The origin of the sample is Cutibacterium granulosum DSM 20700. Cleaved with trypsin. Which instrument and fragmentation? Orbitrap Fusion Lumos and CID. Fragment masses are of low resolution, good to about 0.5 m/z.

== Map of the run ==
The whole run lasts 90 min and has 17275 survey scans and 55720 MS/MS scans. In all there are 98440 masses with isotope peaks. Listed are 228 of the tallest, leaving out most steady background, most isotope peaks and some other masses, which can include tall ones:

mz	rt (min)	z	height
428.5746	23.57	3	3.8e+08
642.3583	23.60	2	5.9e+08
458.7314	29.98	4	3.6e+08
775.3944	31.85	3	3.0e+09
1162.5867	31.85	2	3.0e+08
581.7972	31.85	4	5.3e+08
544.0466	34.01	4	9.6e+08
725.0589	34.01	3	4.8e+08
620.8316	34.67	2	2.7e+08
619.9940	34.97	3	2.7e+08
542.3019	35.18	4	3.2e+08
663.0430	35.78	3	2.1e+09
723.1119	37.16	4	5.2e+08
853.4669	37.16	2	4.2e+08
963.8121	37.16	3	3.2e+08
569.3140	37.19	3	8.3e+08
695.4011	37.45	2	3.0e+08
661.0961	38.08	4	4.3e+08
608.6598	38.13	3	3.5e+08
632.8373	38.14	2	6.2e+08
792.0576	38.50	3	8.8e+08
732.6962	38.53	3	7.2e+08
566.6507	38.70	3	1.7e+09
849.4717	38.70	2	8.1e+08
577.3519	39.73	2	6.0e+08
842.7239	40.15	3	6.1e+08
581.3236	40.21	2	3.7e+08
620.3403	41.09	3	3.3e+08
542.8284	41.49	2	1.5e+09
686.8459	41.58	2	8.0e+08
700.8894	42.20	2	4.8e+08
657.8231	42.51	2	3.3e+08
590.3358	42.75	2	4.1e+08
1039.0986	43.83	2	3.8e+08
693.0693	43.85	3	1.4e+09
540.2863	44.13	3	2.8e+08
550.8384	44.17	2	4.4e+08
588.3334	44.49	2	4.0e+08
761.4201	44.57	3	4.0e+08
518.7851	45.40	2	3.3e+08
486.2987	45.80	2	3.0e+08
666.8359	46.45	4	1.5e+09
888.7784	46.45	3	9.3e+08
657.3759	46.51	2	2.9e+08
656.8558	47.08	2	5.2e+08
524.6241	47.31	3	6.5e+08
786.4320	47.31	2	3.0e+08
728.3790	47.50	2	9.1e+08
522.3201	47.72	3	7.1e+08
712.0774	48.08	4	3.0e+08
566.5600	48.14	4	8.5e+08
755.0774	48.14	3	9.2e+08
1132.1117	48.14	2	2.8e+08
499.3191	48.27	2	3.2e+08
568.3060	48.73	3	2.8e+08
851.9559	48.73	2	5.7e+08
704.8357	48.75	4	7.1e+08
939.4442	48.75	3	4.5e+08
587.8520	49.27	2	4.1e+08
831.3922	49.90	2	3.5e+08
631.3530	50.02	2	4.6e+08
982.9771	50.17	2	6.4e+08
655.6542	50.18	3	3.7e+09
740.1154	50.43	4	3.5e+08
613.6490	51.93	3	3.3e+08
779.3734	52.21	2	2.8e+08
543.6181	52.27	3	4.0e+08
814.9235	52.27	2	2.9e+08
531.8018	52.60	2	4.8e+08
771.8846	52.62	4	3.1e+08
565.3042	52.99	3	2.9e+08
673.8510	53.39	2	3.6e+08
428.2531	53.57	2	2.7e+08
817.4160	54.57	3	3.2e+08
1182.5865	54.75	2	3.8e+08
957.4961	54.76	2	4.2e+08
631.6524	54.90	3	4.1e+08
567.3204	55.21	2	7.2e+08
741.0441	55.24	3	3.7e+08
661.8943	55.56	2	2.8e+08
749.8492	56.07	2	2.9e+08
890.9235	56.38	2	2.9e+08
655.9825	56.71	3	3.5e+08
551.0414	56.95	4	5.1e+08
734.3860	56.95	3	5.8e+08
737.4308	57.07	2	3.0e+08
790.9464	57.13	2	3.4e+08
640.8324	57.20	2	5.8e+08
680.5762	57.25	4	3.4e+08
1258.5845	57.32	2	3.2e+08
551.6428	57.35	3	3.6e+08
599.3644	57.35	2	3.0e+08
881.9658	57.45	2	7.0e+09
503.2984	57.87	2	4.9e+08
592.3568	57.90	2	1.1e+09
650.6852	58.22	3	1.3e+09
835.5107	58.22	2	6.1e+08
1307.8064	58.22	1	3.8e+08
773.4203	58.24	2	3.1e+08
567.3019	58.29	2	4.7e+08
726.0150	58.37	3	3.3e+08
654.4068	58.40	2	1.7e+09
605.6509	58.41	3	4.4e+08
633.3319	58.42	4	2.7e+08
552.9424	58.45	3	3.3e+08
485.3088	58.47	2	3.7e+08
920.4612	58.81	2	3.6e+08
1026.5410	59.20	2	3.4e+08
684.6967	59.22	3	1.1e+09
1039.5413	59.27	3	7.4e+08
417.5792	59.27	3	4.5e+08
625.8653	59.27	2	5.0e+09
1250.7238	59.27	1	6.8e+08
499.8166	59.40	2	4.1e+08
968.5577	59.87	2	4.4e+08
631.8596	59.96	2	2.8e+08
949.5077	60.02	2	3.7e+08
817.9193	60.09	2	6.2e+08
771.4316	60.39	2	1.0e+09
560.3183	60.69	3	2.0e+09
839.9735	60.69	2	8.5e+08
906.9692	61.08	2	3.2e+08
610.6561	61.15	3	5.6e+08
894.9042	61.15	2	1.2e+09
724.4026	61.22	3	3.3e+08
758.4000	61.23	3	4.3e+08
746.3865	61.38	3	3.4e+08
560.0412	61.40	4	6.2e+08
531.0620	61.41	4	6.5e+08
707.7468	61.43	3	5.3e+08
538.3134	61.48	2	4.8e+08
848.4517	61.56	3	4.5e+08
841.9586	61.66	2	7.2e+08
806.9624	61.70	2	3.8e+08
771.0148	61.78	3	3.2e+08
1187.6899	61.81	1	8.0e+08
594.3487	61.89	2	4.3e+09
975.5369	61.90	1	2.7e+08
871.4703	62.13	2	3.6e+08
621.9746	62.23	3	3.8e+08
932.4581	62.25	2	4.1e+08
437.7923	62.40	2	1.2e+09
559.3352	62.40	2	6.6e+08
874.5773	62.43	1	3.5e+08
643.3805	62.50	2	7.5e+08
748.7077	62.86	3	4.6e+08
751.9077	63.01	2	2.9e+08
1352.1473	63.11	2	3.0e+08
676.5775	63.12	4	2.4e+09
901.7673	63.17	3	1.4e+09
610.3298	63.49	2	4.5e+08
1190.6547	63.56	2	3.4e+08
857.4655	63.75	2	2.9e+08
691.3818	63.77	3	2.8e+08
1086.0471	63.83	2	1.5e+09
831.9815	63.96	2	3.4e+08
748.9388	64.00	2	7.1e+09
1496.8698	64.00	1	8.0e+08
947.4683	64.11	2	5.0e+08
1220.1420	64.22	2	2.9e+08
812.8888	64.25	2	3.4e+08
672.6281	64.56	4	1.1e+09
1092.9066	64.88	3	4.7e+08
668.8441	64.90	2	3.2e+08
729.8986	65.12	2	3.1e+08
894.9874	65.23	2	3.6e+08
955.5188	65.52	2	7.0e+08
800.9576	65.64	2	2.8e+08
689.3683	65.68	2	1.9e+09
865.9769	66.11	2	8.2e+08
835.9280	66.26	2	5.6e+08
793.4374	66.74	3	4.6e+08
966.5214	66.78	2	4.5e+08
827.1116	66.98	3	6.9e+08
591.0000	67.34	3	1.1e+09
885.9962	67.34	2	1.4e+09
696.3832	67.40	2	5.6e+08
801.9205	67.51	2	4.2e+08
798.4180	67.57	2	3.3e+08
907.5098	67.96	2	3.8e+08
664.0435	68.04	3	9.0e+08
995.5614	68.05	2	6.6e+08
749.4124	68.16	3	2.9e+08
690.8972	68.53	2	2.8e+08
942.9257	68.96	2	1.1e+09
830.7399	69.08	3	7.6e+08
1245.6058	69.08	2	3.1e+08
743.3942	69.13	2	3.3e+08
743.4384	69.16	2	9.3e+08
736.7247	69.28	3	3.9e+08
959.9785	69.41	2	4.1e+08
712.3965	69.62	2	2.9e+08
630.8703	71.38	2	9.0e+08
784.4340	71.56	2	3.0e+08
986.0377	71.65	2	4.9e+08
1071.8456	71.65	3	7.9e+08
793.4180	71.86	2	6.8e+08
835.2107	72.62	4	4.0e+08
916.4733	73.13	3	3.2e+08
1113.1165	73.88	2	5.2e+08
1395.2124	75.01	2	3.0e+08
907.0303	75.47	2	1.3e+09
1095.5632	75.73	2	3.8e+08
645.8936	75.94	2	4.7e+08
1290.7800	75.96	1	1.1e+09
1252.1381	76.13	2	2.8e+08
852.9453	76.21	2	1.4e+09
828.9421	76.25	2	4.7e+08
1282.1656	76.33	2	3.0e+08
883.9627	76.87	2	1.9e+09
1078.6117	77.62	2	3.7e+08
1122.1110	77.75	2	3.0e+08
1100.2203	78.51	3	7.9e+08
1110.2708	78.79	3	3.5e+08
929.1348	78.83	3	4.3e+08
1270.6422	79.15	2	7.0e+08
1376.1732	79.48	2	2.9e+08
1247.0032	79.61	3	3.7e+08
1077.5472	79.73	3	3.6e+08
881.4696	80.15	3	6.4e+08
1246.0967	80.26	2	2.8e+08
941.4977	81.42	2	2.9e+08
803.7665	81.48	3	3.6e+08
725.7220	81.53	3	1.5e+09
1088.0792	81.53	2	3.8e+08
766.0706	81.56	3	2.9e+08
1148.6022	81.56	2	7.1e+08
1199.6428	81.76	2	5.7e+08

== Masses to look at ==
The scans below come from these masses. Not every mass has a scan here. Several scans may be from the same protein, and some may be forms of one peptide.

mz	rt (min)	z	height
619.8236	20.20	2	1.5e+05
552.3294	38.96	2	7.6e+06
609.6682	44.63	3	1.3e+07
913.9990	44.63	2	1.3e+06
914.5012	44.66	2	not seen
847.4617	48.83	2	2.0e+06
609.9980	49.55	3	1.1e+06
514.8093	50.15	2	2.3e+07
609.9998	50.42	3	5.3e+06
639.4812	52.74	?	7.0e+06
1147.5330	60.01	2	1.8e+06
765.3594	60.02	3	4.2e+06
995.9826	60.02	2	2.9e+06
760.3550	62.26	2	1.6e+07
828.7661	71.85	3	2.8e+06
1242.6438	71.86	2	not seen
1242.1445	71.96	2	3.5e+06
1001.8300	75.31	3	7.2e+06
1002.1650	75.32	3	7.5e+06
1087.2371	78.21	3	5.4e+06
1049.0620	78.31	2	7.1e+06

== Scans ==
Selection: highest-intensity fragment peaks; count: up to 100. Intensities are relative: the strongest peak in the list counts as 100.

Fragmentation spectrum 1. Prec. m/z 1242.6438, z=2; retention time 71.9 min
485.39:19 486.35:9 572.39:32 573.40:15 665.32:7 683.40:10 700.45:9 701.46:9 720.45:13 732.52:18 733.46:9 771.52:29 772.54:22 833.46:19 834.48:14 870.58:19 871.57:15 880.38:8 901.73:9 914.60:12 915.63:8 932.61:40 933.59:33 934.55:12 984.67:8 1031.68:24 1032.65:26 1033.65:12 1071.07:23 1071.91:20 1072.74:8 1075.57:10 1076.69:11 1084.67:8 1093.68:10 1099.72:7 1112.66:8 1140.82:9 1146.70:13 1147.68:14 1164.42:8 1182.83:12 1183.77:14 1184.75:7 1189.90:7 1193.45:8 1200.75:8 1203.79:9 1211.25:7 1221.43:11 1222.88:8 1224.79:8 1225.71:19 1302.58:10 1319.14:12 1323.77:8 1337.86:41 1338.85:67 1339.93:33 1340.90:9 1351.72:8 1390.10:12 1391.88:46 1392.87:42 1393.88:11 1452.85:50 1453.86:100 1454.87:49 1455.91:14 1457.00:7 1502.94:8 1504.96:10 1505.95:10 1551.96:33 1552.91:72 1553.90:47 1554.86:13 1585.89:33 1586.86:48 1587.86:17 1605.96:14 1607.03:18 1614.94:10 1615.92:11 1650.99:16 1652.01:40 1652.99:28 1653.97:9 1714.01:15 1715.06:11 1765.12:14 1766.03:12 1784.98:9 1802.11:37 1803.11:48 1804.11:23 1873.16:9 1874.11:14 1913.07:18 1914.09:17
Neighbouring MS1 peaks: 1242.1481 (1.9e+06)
Interpretation: GLEYDAALVVDPEQ[+0.9840]IVAQSPGGVR
Certainty: fair, 80%
Alternatives: nothing close
Protein: Helicase (L860_01845, A0A9X5R4S8), if the peptide is right
Annotated peaks: 485.39 y5, 572.39 y6, 573.40 y6 13C, 700.45 y7, 720.45 b7, 771.52 y8, 833.46 b8, 870.58 y9, 914.60 b9-H2O, 915.63 b9-H2O 13C, 932.61 b9, 1031.68 b10, 1112.66 y11, 1146.70 b11, 1225.71 b12-H2O, 1338.85 y13, 1339.93 y13 13C, 1453.86 y14, 1454.87 y14 13C, 1552.91 y15, 1553.90 y15 13C, 1614.94 b15, 1615.92 b15 13C, 1652.01 y16, 1652.99 y16 13C, 1714.01 b16, 1715.06 b16 13C, 1765.12 y17, 1766.03 y17 13C, 1784.98 b17, 1913.07 b18, 1914.09 b18 13C

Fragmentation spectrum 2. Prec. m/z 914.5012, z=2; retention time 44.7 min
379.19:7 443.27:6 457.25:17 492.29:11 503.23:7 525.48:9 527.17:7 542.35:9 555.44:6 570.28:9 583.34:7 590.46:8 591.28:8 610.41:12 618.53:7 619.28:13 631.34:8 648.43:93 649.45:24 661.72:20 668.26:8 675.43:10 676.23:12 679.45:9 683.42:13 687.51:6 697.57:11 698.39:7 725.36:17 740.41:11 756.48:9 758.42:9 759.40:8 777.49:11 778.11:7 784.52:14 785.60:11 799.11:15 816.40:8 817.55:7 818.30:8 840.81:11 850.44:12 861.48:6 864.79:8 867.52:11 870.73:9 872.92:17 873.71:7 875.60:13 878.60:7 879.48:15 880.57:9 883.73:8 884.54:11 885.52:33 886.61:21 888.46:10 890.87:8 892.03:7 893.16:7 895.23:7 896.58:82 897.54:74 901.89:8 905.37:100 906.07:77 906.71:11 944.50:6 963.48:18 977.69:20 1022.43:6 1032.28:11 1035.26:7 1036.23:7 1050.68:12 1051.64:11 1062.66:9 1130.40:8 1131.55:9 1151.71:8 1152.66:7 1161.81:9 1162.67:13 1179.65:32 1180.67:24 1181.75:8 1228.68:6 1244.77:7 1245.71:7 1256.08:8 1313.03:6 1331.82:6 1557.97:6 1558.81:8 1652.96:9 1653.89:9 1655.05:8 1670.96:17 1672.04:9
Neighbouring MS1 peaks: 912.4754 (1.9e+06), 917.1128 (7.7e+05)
Interpretation: RLSILNSEHEGLVFGR via the M+1 peak
Certainty: firm, 99%
Alternatives: nothing close
Protein: Helicase (L860_01845, A0A9X5R4S8)
Annotated peaks: 379.19 y3, 555.44 a5, 583.34 b5, 591.28 y5, 648.43 y6, 649.45 y6 13C, 675.43 b12++, 679.45 b6-H2O, 697.57 b6, 698.39 b6 13C, 756.48 a7, 777.49 y7, 784.52 b7, 885.52 a8, 896.58 b8-NH3 or y8-H2O, 905.37 prec-H2O++, 1050.68 b9, 1162.67 b10-NH3, 1179.65 b10, 1180.67 b10 13C, 1244.77 y11, 1245.71 y11 13C, 1331.82 b12-H2O, 1557.97 y14, 1652.96 b15, 1670.96 y15, 1672.04 y15 13C

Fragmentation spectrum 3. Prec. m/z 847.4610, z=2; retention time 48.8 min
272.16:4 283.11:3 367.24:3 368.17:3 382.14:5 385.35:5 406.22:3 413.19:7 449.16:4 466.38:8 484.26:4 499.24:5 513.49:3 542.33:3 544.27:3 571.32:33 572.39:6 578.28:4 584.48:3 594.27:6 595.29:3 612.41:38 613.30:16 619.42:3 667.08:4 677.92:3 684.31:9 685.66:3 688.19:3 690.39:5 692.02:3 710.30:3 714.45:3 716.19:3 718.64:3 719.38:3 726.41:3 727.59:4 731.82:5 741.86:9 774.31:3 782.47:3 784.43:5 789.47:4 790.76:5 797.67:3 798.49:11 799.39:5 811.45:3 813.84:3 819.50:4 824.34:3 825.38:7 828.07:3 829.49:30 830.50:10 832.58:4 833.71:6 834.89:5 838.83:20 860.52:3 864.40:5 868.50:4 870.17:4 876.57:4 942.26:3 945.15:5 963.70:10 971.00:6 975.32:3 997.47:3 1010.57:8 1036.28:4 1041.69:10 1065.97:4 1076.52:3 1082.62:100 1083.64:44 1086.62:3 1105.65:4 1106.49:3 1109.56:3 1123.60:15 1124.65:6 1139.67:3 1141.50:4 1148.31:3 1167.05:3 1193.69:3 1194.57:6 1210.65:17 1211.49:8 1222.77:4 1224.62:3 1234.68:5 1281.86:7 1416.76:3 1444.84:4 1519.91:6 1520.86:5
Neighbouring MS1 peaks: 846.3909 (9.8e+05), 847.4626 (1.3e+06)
Interpretation: VIVTAQPDADLPEAVR
Certainty: firm, 99%
Alternatives: nothing close
Protein: Helicase (L860_01845, A0A9X5R4S8)
Annotated peaks: 385.35 a4, 466.38 b5-H2O, 571.32 y5, 572.39 y5 13C, 584.48 a6, 612.41 b6, 613.30 b6 13C, 684.31 y6, 741.86 y14++, 782.47 y7-NH3, 838.83 prec-H2O++, 1010.57 b10, 1082.62 y10, 1083.64 y10 13C, 1105.65 b11-H2O, 1106.49 b11-H2O 13C, 1123.60 b11, 1124.65 b11 13C, 1193.69 y11-NH3, 1210.65 y11, 1211.49 y11 13C, 1519.91 b15, 1520.86 b15 13C

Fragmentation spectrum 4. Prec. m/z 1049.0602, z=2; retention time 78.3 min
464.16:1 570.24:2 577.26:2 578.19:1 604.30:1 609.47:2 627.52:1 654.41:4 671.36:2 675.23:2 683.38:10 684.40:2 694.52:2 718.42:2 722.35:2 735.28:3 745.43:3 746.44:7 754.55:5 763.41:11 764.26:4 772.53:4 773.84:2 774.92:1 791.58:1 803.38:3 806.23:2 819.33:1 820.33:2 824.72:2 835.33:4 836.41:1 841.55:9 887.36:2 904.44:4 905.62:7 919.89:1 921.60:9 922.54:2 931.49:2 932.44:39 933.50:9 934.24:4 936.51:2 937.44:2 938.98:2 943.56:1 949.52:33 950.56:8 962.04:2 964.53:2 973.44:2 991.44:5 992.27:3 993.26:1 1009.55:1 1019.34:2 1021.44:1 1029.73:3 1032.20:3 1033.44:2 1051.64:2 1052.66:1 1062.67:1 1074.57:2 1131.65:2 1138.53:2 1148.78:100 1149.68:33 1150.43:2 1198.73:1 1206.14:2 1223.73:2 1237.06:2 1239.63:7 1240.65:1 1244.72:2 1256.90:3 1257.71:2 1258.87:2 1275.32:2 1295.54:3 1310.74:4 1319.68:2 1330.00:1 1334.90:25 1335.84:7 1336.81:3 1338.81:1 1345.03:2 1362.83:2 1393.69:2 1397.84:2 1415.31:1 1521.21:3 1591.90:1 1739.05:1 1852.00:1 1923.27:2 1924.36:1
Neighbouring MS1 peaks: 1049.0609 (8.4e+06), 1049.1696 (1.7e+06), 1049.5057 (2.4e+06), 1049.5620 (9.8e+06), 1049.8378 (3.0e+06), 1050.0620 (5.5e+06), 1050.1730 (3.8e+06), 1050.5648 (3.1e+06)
Interpretation: MFLNAWWPPLSAPQVLAR
Certainty: firm, 99%
Alternatives: nothing close
Protein: Helicase (L860_01845, A0A9X5R4S8)
Annotated peaks: 683.38 y6, 684.40 y6 13C, 745.43 b6-H2O, 746.44 b6-NH3, 754.55 y7, 763.41 b6, 764.26 b6 13C, 841.55 y8, 921.60 a7, 931.49 b7-H2O, 932.44 b7-NH3, 933.50 b7-NH3 13C, 949.52 b7, 950.56 b7 13C, 1131.65 y11-NH3, 1148.78 y11, 1149.68 y11 13C, 1239.63 b10-NH3, 1240.65 b10-NH3 13C, 1334.90 y12, 1335.84 y12 13C, 1397.84 b12-NH3

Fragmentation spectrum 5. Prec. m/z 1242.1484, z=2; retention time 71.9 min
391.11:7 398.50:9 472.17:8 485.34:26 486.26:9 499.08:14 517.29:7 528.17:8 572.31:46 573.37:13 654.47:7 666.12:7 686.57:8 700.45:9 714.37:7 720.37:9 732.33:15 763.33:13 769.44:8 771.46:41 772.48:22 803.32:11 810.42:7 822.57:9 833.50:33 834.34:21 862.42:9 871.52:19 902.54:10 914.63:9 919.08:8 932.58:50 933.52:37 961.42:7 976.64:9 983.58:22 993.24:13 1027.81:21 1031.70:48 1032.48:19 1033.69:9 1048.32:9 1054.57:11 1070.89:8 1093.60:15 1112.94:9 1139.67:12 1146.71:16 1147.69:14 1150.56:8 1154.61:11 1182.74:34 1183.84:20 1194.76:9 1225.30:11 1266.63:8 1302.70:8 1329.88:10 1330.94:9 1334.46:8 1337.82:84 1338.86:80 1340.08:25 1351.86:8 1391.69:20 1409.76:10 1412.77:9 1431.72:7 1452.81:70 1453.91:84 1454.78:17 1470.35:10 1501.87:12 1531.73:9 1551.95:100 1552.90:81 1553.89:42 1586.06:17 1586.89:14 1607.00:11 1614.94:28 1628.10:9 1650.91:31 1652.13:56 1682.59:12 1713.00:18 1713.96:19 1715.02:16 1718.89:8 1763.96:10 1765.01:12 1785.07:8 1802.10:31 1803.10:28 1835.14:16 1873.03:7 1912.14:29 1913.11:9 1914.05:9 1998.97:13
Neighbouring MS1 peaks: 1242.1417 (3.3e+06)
Interpretation: GLEYDAALVVDPEQIVAQSPGGVR
Certainty: good, 90%
Alternatives: nothing close
Protein: Helicase (L860_01845, A0A9X5R4S8)
Annotated peaks: 485.34 y5, 486.26 y5 13C, 572.31 y6, 573.37 y6 13C, 700.45 y7, 720.37 b7, 771.46 y8, 772.48 y8 13C, 833.50 b8, 834.34 b8 13C, 914.63 b9-H2O, 932.58 b9, 933.52 b9 13C, 983.58 y10, 1031.70 b10, 1146.71 b11, 1147.69 b11 13C, 1337.82 y13, 1338.86 y13 13C, 1452.81 y14, 1551.95 y15, 1552.90 y15 13C, 1650.91 y16, 1713.00 b16, 1713.96 b16 13C, 1763.96 y17, 1765.01 y17 13C, 1835.14 y18, 1912.14 b18, 1913.11 b18 13C, 1998.97 b19

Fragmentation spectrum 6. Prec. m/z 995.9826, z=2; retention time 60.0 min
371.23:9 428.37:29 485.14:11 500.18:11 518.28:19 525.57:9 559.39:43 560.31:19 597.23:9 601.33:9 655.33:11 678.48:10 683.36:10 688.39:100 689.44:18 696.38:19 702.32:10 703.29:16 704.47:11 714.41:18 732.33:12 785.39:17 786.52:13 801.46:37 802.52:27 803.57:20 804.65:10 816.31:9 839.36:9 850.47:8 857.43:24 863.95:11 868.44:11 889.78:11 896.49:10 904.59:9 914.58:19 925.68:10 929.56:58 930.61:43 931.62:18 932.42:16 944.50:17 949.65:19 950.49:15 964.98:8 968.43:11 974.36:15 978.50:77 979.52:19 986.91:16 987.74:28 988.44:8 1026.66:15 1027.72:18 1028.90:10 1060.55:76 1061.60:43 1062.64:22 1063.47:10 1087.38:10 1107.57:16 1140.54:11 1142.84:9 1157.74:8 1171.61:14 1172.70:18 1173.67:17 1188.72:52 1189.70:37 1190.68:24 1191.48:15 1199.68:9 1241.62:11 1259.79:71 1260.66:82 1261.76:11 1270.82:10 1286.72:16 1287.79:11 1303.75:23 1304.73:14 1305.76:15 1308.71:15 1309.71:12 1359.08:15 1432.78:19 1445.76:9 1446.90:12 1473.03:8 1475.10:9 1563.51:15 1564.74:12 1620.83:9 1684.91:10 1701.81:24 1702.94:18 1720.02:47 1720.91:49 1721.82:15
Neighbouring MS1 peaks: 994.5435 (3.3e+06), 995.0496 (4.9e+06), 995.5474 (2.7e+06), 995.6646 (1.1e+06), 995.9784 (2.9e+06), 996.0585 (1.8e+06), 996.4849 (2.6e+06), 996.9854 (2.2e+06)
Interpretation: LTTDDSVAQMQIEMGVPR
Certainty: firm, 99%
Alternatives: nothing close
Protein: PPM-type phosphatase domain-containing protein (H641_02237, U1GIB5)
Annotated peaks: 371.23 y3, 428.37 y4, 518.28 a5, 559.39 y5, 560.31 y5 13C, 688.39 y6, 689.44 y6 13C, 714.41 b7-H2O, 732.33 b7, 785.39 b8-H2O, 801.46 y7, 929.56 y8, 930.61 y8 13C, 1060.55 y9, 1061.60 y9 13C, 1172.70 b11-H2O, 1188.72 y10, 1189.70 y10 13C, 1259.79 y11, 1286.72 b12-NH3, 1287.79 b12-NH3 13C, 1303.75 b12, 1304.73 b12 13C, 1432.78 b13, 1445.76 y13, 1620.83 b15, 1701.81 b16-H2O, 1702.94 b16-H2O 13C, 1720.02 b16, 1720.91 b16 13C

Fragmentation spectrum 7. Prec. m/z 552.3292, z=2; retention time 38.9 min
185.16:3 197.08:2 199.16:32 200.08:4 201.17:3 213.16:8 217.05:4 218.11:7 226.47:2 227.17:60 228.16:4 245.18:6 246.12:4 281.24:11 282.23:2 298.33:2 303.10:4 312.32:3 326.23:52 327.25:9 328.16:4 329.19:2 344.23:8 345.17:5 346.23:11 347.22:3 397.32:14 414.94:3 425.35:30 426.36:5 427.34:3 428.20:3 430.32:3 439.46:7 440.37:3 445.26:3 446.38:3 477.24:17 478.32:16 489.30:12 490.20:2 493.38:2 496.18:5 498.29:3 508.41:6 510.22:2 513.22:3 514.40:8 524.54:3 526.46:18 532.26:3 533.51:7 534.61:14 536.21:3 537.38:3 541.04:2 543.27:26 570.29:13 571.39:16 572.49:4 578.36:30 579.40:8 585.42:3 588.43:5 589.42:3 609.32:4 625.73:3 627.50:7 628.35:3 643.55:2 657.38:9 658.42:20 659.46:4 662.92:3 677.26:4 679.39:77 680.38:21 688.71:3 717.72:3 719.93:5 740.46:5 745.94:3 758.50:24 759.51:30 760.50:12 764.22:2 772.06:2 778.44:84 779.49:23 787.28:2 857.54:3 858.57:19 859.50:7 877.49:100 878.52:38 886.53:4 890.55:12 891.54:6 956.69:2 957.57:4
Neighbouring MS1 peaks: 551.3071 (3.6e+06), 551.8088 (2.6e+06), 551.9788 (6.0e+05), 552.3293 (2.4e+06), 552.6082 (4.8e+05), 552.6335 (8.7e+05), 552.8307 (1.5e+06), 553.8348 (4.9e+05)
Interpretation: LLVVTTMQAK
Certainty: firm, 99%
Alternatives: nothing close
Protein: Helicase (L860_01845, A0A9X5R4S8)
Annotated peaks: 199.16 a2, 218.11 y2, 227.17 b2, 298.33 a3, 326.23 b3, 346.23 y3, 397.32 a4, 425.35 b4, 426.36 b4 13C, 477.24 y4, 508.41 b5-H2O, 526.46 b5, 543.27 prec-H2O++, 578.36 y5, 579.40 y5 13C, 627.50 b6, 628.35 b6 13C, 679.39 y6, 680.38 y6 13C, 740.46 b7-H2O, 758.50 b7, 778.44 y7, 779.49 y7 13C, 858.57 a8, 877.49 y8, 878.52 y8 13C, 886.53 b8, 957.57 b9

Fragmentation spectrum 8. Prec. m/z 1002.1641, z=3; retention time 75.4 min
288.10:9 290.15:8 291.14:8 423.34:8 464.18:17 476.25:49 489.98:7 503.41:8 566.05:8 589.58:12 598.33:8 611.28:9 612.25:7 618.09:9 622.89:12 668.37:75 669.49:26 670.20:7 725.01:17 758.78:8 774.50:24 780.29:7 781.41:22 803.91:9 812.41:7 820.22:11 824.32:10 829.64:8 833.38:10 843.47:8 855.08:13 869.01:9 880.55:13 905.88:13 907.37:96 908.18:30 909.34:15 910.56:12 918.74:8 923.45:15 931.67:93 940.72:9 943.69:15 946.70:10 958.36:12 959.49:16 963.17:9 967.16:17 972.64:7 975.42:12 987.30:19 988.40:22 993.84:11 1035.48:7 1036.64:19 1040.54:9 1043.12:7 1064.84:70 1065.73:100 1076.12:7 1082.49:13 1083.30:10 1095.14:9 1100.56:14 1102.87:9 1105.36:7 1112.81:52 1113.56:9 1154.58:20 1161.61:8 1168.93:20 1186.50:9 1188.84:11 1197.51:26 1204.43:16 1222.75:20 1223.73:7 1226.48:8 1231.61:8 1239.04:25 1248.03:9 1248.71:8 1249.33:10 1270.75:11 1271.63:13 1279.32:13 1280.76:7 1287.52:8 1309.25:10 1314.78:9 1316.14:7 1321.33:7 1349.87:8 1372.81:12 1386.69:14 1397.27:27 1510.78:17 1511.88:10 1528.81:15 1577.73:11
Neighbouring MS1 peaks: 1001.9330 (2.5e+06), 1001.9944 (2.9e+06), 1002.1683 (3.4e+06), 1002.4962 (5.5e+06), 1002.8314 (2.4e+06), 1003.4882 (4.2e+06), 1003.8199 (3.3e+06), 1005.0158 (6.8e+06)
Interpretation: VLPSLGEDSVTLHSMGQVASDVLGFSSDR via the M+1 peak
Certainty: tentative, 50%
Alternatives: VLPSLGEDSVTLHSMGQ[+0.9840]VASDVLGFSSDR (speculative, 25%)
The extra dalton could be deamidation or an isotope peak.
Protein: Helicase (L860_01845, A0A9X5R4S8), if the peptide is right
Annotated peaks for the first candidate: 290.15 y2, 464.18 y4, 598.33 y17+++, 611.28 y5, 668.37 y6, 669.49 y6 13C, 781.41 y7, 812.41 b16++, 880.55 y8, 1082.49 y10, 1083.30 y10 13C, 1154.58 y22++, 1168.93 b23++, 1197.51 b24++, 1248.03 y24++, 1270.75 b25++

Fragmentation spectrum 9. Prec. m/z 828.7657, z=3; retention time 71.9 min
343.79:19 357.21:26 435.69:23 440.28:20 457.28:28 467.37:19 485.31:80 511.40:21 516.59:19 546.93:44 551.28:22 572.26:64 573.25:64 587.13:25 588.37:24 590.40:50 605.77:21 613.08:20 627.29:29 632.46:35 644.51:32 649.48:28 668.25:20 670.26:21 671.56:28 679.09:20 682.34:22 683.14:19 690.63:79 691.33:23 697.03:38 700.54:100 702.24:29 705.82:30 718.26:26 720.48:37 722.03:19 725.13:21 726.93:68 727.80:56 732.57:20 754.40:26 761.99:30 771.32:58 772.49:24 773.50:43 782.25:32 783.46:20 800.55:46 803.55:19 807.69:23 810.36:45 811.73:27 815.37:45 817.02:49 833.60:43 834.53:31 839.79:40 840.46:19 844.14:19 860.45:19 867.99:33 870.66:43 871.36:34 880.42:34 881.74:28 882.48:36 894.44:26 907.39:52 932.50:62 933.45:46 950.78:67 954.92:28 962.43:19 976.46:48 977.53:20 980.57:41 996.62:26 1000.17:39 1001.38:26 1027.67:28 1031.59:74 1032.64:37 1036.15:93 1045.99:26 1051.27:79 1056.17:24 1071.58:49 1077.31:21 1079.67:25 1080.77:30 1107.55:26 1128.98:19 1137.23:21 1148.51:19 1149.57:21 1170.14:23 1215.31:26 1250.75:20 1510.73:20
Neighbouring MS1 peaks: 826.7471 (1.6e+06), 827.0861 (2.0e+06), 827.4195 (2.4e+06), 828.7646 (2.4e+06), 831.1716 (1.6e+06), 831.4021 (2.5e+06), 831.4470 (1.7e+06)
Interpretation: GLEYDAALVVDPEQIVAQSPGGVR via the M+1 peak
Certainty: good, 90%
Alternatives: nothing close
Protein: Helicase (L860_01845, A0A9X5R4S8)
Annotated peaks: 485.31 y5, 572.26 y6, 649.48 b6, 682.34 y7-H2O, 700.54 y7, 720.48 b7, 726.93 y14++, 754.40 y8-NH3, 771.32 y8, 772.49 y8 13C, 807.69 b15++, 833.60 b8, 870.66 y9, 882.48 y17++, 932.50 b9, 933.45 b9 13C, 1000.17 b19++, 1031.59 b10, 1032.64 b10 13C, 1077.31 b21++

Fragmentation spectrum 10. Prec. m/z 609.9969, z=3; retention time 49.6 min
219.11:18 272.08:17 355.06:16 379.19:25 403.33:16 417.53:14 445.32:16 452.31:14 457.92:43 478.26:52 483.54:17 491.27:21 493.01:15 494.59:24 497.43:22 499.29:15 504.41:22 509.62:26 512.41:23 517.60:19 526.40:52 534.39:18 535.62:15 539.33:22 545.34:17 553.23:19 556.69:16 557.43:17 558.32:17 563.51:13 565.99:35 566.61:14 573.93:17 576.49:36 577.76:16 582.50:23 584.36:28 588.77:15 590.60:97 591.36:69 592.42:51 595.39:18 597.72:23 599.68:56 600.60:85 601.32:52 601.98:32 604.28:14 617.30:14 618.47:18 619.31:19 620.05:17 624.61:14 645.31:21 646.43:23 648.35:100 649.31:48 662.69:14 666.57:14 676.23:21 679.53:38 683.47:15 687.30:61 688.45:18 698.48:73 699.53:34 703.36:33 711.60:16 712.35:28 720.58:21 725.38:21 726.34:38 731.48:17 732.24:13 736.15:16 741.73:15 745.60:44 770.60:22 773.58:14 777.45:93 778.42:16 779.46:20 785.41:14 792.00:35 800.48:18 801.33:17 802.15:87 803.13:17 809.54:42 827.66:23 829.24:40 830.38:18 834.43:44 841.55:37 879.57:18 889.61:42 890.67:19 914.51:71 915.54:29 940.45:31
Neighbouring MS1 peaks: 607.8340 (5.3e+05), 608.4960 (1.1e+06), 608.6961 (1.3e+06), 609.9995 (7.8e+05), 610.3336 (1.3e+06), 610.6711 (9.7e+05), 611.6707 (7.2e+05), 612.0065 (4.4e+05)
Interpretation: RLSILN[+0.9840]SEHEGLVFGR
Certainty: fair, 80%
Alternatives: nothing close
Protein: Helicase (L860_01845, A0A9X5R4S8), if the peptide is right
Annotated peaks: 379.19 y3, 452.31 b4-H2O, 457.92 y8++ or b8++, 478.26 y4, 526.40 b9++, 565.99 y10++, 619.31 b11++, 648.35 y6, 649.31 y6 13C, 698.48 b6, 699.53 b6 13C, 725.38 b13++, 777.45 y7, 778.42 y7 13C, 785.41 b7, 827.66 b15++ or y15-H2O++, 914.51 y8 or b8

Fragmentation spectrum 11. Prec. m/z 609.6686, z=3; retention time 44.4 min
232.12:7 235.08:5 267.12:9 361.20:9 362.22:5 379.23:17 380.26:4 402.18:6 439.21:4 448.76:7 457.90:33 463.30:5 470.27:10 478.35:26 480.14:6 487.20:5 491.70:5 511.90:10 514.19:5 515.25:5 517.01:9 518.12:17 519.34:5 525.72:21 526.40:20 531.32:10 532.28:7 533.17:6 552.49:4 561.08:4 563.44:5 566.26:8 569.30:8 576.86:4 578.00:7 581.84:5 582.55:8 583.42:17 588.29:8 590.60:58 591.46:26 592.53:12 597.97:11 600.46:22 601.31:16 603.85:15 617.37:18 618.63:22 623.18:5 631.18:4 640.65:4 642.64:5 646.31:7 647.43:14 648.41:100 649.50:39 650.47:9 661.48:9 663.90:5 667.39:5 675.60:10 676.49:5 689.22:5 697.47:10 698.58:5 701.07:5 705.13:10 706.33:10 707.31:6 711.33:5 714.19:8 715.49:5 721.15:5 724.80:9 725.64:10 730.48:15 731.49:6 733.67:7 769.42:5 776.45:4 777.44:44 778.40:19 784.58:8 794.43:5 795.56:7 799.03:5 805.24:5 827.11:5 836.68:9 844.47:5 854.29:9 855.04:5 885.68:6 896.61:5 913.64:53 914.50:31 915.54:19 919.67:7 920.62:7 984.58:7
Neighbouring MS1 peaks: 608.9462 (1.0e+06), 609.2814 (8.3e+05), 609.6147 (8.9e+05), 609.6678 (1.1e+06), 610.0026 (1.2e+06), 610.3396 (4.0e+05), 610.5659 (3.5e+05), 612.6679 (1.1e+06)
Interpretation: RLSILNSEHEGLVFGR
Certainty: firm, 99%
Alternatives: nothing close
Protein: Helicase (L860_01845, A0A9X5R4S8)
Annotated peaks: 232.12 y2, 361.20 y3-H2O, 379.23 y3, 380.26 y3 13C, 457.90 y8++, 470.27 b4, 478.35 y4, 517.01 b9-H2O++, 525.72 b9++, 583.42 b5, 590.60 b10++, 603.85 prec-H2O+++, 648.41 y6, 649.50 y6 13C, 675.60 b12++, 697.47 b6, 698.58 b6 13C, 724.80 b13++, 777.44 y7, 778.40 y7 13C, 784.58 b7, 913.64 b8

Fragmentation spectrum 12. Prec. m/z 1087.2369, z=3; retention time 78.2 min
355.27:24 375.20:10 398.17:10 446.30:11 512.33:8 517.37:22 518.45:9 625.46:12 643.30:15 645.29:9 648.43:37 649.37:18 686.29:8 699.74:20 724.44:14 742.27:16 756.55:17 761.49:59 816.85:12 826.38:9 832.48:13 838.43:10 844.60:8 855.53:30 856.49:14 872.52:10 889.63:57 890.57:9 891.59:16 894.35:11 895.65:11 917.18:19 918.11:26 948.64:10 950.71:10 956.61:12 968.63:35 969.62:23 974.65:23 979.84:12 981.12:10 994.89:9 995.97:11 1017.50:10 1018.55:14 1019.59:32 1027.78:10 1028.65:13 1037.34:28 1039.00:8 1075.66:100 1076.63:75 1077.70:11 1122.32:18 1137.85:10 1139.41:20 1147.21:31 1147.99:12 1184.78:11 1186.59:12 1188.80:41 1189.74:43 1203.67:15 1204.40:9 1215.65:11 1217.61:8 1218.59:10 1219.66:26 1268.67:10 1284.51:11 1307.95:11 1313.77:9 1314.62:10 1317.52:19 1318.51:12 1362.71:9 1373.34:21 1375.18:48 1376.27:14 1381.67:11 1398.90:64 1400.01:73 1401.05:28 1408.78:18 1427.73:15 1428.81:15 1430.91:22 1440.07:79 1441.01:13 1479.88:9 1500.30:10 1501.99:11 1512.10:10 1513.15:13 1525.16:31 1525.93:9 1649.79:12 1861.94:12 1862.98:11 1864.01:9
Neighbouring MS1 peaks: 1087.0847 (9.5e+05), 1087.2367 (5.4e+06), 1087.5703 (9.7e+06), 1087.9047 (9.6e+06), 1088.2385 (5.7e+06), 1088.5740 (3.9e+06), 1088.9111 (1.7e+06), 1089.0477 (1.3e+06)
Interpretation: VLGIEDDLIDTENPSHLPIIGEGALMAALSR
Certainty: firm, 99%
Alternatives: nothing close
Protein: Helicase (L860_01845, A0A9X5R4S8)
Annotated peaks: 375.20 y3, 446.30 y4, 512.33 b5, 517.37 y5, 518.45 y5 13C, 648.43 y6, 649.37 y6 13C, 724.44 b7-H2O, 756.55 y15++, 761.49 y7, 832.48 y8, 855.53 b8, 856.49 b8 13C, 872.52 y9-NH3, 889.63 y9, 890.57 y9 13C, 917.18 y18++ or y26+++, 968.63 b9, 969.62 b9 13C, 1018.55 y10, 1027.78 b19-H2O++, 1039.00 y20++, 1075.66 y11, 1076.63 y11 13C, 1184.78 b11, 1188.80 y12, 1313.77 b12, 1317.52 y25++, 1375.18 y26++, 1398.90 y14, 1427.73 b13, 1428.81 b13 13C, 1512.10 y15, 1861.94 b17, 1862.98 b17 13C

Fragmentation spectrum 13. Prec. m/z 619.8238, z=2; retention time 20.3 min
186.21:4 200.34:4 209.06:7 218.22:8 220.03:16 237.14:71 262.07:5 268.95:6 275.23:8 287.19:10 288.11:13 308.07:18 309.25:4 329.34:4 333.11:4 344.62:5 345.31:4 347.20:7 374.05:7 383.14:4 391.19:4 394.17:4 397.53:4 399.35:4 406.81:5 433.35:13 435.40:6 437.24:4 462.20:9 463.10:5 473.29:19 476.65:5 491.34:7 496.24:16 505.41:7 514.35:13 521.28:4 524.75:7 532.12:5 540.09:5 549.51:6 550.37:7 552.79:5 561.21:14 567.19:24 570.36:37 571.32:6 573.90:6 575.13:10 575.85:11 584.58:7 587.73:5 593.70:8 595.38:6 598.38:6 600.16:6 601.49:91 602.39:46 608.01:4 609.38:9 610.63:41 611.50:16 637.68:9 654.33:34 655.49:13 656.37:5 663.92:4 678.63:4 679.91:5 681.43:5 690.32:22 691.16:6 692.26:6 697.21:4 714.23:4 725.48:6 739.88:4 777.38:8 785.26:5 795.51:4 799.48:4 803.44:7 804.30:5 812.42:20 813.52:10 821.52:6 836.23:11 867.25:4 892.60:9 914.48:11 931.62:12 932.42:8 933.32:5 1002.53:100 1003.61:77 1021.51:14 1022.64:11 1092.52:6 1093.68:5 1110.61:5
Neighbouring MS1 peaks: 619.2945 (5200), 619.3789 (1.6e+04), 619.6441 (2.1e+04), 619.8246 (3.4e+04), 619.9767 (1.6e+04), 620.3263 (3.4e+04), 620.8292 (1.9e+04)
Interpretation: VHAQLEVDEAK
Certainty: firm, 99%
Alternatives: nothing close
Protein: Helicase (L860_01845, A0A9X5R4S8)
Annotated peaks: 209.06 a2, 218.22 y2, 237.14 b2, 308.07 b3, 347.20 y3, 462.20 y4, 521.28 a5, 561.21 y5, 570.36 y10++, 610.63 prec-H2O++, 690.32 y6, 691.16 y6 13C, 777.38 b7, 803.44 y7, 892.60 b8, 914.48 y8-NH3, 931.62 y8, 1002.53 y9, 1003.61 y9 13C, 1021.51 b9, 1022.64 b9 13C, 1092.52 b10, 1093.68 b10 13C

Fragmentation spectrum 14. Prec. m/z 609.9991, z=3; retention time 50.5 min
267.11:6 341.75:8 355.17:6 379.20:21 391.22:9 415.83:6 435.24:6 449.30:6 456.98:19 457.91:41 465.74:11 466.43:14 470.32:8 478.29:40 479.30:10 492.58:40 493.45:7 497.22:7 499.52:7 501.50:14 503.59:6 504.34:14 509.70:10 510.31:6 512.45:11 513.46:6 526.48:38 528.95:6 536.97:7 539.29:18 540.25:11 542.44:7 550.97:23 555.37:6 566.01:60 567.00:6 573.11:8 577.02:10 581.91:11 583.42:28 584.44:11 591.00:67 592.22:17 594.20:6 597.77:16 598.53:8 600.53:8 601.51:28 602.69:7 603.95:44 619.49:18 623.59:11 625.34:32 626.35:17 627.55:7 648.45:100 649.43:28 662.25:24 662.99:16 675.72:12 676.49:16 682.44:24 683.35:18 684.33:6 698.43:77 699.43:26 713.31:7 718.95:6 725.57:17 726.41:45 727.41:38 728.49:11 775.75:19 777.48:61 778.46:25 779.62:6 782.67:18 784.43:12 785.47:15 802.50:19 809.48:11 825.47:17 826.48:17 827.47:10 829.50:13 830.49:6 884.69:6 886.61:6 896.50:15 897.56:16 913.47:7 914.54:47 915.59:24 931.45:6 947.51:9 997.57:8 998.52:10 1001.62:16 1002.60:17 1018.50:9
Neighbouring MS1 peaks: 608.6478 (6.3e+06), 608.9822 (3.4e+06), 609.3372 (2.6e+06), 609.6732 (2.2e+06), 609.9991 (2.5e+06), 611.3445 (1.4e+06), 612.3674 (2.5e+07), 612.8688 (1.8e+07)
Relative to scan 11, the neutral mass is about 0.99 Da heavier. The peaks in common include that scan's b4, b5, b10++, y3, y4, y6 and y7.
Interpretation: RLSILN[+0.9840]SEHEGLVFGR
Certainty: firm, 98%
Alternatives: nothing close
Protein: Helicase (L860_01845, A0A9X5R4S8)
Annotated peaks: 379.20 y3, 457.91 y8++ or b8++, 470.32 b4, 478.29 y4, 479.30 y4 13C, 526.48 b9++, 566.01 y10++, 583.42 b5, 584.44 b5 13C, 591.00 b10++, 603.95 prec-H2O+++, 619.49 b11++, 623.59 y11++, 648.45 y6, 649.43 y6 13C, 698.43 b6, 699.43 b6 13C, 725.57 b13++, 777.48 y7, 778.46 y7 13C, 785.47 b7, 896.50 b8-H2O or y8-H2O, 914.54 y8 or b8

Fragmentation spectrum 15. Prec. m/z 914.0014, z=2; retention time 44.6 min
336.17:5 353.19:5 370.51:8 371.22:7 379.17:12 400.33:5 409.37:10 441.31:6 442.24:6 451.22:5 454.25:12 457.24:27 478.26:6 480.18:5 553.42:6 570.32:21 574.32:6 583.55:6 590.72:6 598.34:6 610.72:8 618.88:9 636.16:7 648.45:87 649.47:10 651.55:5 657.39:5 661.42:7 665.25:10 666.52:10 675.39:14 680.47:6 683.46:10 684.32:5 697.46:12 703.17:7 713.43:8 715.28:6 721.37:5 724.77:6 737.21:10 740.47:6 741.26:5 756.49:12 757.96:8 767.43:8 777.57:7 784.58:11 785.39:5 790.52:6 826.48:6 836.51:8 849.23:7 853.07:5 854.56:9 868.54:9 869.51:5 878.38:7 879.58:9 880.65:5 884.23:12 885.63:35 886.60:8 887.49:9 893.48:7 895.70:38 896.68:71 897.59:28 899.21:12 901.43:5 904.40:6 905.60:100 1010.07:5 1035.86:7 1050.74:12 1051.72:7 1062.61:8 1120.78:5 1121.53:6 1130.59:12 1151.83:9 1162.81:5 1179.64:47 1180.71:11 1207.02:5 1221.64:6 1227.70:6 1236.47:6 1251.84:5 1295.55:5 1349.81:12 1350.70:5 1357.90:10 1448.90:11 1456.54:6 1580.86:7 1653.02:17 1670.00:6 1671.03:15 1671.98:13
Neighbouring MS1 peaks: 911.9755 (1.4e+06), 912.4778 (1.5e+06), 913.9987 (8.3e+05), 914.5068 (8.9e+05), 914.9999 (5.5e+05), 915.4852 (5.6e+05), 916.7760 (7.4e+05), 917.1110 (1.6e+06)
Same neutral mass as scan 11, at another charge and at about the same time. Recurring here: scan 11's b5, b6, b7, b12++, y3, y4, y6 and y7.
Interpretation: RLSILNSEHEGLVFGR
Certainty: firm, 99%
Alternatives: nothing close
Protein: Helicase (L860_01845, A0A9X5R4S8)
Annotated peaks: 379.17 y3, 478.26 y4, 583.55 b5, 618.88 b11++, 648.45 y6, 649.47 y6 13C, 675.39 b12++, 680.47 b6-NH3, 697.46 b6, 756.49 a7, 767.43 b7-NH3, 777.57 y7, 784.58 b7, 785.39 b7 13C, 885.63 a8, 895.70 b8-H2O, 896.68 b8-NH3 or y8-H2O, 1050.74 b9, 1051.72 b9 13C, 1130.59 y10, 1162.81 b10-NH3, 1179.64 b10, 1180.71 b10 13C, 1227.70 y11-NH3, 1349.81 b12, 1350.70 b12 13C, 1357.90 y12, 1448.90 b13, 1653.02 b15, 1671.03 y15, 1671.98 y15 13C

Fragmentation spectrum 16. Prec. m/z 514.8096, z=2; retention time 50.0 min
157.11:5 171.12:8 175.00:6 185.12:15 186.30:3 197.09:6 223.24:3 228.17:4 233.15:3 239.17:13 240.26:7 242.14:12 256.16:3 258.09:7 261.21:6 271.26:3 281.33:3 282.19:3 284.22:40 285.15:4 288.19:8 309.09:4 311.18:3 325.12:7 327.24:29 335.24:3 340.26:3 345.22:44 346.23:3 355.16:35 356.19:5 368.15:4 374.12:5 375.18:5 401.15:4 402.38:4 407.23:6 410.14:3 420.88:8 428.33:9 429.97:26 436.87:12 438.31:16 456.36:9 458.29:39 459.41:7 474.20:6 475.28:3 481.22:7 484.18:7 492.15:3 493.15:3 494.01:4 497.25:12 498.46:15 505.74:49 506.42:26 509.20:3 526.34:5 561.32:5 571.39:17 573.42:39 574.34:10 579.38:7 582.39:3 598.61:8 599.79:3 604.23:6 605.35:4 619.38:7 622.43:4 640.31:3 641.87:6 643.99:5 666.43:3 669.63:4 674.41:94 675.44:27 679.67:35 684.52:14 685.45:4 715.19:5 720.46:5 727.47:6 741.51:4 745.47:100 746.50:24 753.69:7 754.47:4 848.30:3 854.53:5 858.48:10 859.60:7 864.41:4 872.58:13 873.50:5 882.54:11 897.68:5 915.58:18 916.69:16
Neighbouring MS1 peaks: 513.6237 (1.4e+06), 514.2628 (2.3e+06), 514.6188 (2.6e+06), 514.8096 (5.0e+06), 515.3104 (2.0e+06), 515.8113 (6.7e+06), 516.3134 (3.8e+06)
Interpretation: IGLATDIGLR
Certainty: firm, 99%
Alternatives: nothing close
Protein: PPM-type phosphatase domain-containing protein (H641_02237, U1GIB5)
Annotated peaks: 157.11 y1-H2O, 171.12 b2, 256.16 a3, 271.26 y2-NH3, 284.22 b3, 288.19 y2, 327.24 a4 or y3-H2O, 345.22 y3, 355.16 b4, 356.19 b4 13C, 428.33 a5, 429.97 y8++, 438.31 b5-H2O, 456.36 b5, 458.29 y4, 459.41 y4 13C, 505.74 prec-H2O++, 571.39 b6, 573.42 y5, 574.34 y5 13C, 666.43 b7-H2O, 674.41 y6, 675.44 y6 13C, 684.52 b7, 685.45 b7 13C, 727.47 y7-H2O, 741.51 b8, 745.47 y7, 746.50 y7 13C, 854.53 b9, 858.48 y8, 859.60 y8 13C, 915.58 y9

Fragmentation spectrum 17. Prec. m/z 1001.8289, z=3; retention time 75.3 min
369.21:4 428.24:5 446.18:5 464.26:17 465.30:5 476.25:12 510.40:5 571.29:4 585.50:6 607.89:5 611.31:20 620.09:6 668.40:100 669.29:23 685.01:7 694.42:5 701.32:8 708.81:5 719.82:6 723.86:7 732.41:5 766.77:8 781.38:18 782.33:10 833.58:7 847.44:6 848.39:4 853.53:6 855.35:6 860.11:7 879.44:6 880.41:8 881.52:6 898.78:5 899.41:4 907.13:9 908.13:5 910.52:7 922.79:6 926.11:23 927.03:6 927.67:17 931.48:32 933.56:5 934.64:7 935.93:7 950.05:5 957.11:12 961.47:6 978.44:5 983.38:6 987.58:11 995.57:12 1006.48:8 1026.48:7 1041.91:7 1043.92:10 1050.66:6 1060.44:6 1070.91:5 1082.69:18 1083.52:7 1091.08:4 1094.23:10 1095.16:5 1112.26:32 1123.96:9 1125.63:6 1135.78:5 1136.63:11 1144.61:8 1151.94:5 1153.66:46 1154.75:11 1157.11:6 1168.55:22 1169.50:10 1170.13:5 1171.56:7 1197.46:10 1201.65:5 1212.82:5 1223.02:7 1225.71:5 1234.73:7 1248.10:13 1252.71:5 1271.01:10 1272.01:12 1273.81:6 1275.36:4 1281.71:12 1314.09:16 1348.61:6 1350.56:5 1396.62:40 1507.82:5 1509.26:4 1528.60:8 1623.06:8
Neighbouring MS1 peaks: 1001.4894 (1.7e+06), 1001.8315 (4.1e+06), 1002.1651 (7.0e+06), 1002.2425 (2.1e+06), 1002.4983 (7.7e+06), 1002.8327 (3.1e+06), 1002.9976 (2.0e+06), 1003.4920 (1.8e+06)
Interpretation: VLPSLGEDSVTLHSMGQVASDVLGFSSDR
Certainty: firm, 99%
Alternatives: nothing close
Protein: Helicase (L860_01845, A0A9X5R4S8)
Annotated peaks: 464.26 y4, 465.30 y4 13C, 510.40 b5, 611.31 y5, 668.40 y6, 669.29 y6 13C, 781.38 y7, 782.33 y7 13C, 880.41 y8, 926.11 b18++, 931.48 y27+++, 995.57 y9, 1082.69 y10, 1083.52 y10 13C, 1112.26 b22++, 1136.63 y11-NH3, 1153.66 y11, 1168.55 b23++, 1197.46 b24++, 1234.73 y12-H2O, 1252.71 y12, 1271.01 b25++, 1314.09 b26++, 1396.62 y27++

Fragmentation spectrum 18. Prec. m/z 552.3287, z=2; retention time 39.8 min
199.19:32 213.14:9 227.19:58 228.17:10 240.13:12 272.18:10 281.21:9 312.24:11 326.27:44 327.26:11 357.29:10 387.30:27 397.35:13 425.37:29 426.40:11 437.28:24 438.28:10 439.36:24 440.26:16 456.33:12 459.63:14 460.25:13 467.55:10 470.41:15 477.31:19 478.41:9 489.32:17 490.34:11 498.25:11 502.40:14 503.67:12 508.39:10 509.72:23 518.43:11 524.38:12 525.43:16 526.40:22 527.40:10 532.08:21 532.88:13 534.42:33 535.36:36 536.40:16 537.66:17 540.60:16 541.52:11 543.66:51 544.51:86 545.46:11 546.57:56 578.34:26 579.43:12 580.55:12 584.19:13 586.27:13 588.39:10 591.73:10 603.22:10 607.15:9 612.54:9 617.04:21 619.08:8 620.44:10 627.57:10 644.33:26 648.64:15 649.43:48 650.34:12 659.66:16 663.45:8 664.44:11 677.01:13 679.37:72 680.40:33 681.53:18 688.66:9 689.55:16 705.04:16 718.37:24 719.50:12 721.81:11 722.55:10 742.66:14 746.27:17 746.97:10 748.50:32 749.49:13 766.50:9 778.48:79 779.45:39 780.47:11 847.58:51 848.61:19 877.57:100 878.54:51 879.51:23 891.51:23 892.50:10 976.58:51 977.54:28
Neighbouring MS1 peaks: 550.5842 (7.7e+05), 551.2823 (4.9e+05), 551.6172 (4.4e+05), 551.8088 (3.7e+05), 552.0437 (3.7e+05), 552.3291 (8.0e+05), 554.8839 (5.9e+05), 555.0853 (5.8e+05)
Same precursor as scan 7. The peaks in common include that scan's b3, b4, b5, y4, y5, y6, y7 and y8.
Interpretation: LLVVTTMQAK
Certainty: firm, 99%
Alternatives: nothing close
Protein: Helicase (L860_01845, A0A9X5R4S8)
Annotated peaks: 199.19 a2, 227.19 b2, 326.27 b3, 397.35 a4, 425.37 b4, 426.40 b4 13C, 460.25 y4-NH3, 477.31 y4, 508.39 b5-H2O, 526.40 b5, 527.40 b5 13C, 543.66 prec-H2O++, 578.34 y5, 579.43 y5 13C, 679.37 y6, 680.40 y6 13C, 778.48 y7, 779.45 y7 13C, 877.57 y8, 878.54 y8 13C

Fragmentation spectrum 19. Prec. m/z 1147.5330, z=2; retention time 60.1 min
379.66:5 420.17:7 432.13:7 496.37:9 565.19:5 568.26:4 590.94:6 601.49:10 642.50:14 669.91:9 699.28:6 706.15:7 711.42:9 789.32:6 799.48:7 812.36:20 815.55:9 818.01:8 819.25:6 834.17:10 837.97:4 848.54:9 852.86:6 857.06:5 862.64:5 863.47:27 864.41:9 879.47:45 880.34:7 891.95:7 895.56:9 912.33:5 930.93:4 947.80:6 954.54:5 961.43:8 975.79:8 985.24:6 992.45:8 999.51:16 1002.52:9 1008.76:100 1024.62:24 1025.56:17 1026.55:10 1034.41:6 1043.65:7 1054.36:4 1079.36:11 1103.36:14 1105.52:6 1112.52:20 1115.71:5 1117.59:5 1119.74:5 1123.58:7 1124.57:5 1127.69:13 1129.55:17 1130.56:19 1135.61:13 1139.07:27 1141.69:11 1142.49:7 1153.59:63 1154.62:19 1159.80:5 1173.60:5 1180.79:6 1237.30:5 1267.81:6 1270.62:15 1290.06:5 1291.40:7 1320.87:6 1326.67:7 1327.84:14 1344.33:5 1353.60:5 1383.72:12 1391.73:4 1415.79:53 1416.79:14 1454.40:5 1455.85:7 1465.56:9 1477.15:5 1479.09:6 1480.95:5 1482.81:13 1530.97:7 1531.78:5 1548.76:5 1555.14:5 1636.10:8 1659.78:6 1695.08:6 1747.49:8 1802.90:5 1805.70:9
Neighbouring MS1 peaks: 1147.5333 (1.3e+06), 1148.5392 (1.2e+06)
Interpretation: YDLSREDFDELVTSQASYR
Certainty: firm, 99%
Alternatives: nothing close
Protein: Helicase (L860_01845, A0A9X5R4S8)
Annotated peaks: 496.37 y4, 711.42 y6, 812.36 y7, 879.47 b7, 880.34 b7 13C, 1008.76 y17++, 1024.62 y9, 1025.56 y9 13C, 1026.55 b8, 1123.58 b9-H2O, 1135.61 y10-H2O, 1141.69 b9, 1142.49 b9 13C, 1153.59 y10, 1154.62 y10 13C, 1270.62 b10, 1383.72 b11, 1415.79 y12, 1416.79 y12 13C, 1482.81 b12, 1659.78 y14

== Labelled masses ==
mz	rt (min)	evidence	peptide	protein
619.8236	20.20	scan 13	VHAQLEVDEAK	Helicase (A0A9X5R4S8)
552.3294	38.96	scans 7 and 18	LLVVTTMQAK	Helicase (A0A9X5R4S8)
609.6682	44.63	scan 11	RLSILNSEHEGLVFGR	Helicase (A0A9X5R4S8)
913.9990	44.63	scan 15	RLSILNSEHEGLVFGR	Helicase (A0A9X5R4S8)
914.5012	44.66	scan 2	RLSILNSEHEGLVFGR via the M+1 peak	Helicase (A0A9X5R4S8)
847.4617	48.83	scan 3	VIVTAQPDADLPEAVR	Helicase (A0A9X5R4S8)
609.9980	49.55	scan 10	RLSILN[+0.9840]SEHEGLVFGR (uncertain)	Helicase (A0A9X5R4S8), if the peptide is right
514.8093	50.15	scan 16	IGLATDIGLR	PPM-type phosphatase domain-containing protein (U1GIB5)
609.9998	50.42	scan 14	RLSILN[+0.9840]SEHEGLVFGR	Helicase (A0A9X5R4S8)
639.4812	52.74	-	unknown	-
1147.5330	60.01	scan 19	YDLSREDFDELVTSQASYR	Helicase (A0A9X5R4S8)
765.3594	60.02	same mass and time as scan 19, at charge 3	YDLSREDFDELVTSQASYR	Helicase (A0A9X5R4S8)
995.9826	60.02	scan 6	LTTDDSVAQMQIEMGVPR	PPM-type phosphatase domain-containing protein (U1GIB5)
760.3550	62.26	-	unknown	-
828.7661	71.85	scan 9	GLEYDAALVVDPEQIVAQSPGGVR via the M+1 peak	Helicase (A0A9X5R4S8)
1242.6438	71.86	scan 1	GLEYDAALVVDPEQ[+0.9840]IVAQSPGGVR (uncertain)	Helicase (A0A9X5R4S8), if the peptide is right
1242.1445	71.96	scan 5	GLEYDAALVVDPEQIVAQSPGGVR	Helicase (A0A9X5R4S8)
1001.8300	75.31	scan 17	VLPSLGEDSVTLHSMGQVASDVLGFSSDR	Helicase (A0A9X5R4S8)
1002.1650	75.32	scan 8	VLPSLGEDSVTLHSMGQVASDVLGFSSDR via the M+1 peak (only a guess)	Helicase (A0A9X5R4S8), if the peptide is right
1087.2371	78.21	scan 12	VLGIEDDLIDTENPSHLPIIGEGALMAALSR	Helicase (A0A9X5R4S8)
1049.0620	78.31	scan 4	MFLNAWWPPLSAPQVLAR	Helicase (A0A9X5R4S8)

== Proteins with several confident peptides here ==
- Scans 2, 3, 4, 5, 7, 9, 11, 12, 13, 14, 15, 17, 18 and 19: 9 peptides of Helicase (L860_01845, A0A9X5R4S8). These scans cover residues 15-25, 66-81, 142-172, 251-279, 371-407, 585-600 and 669-702 of its 740 residues. Scans 1, 8 and 10 may belong here too.
- Scans 6 and 16: 2 peptides of PPM-type phosphatase domain-containing protein (H641_02237, U1GIB5). These scans cover residues 29-38 and 161-178 of its 282 residues.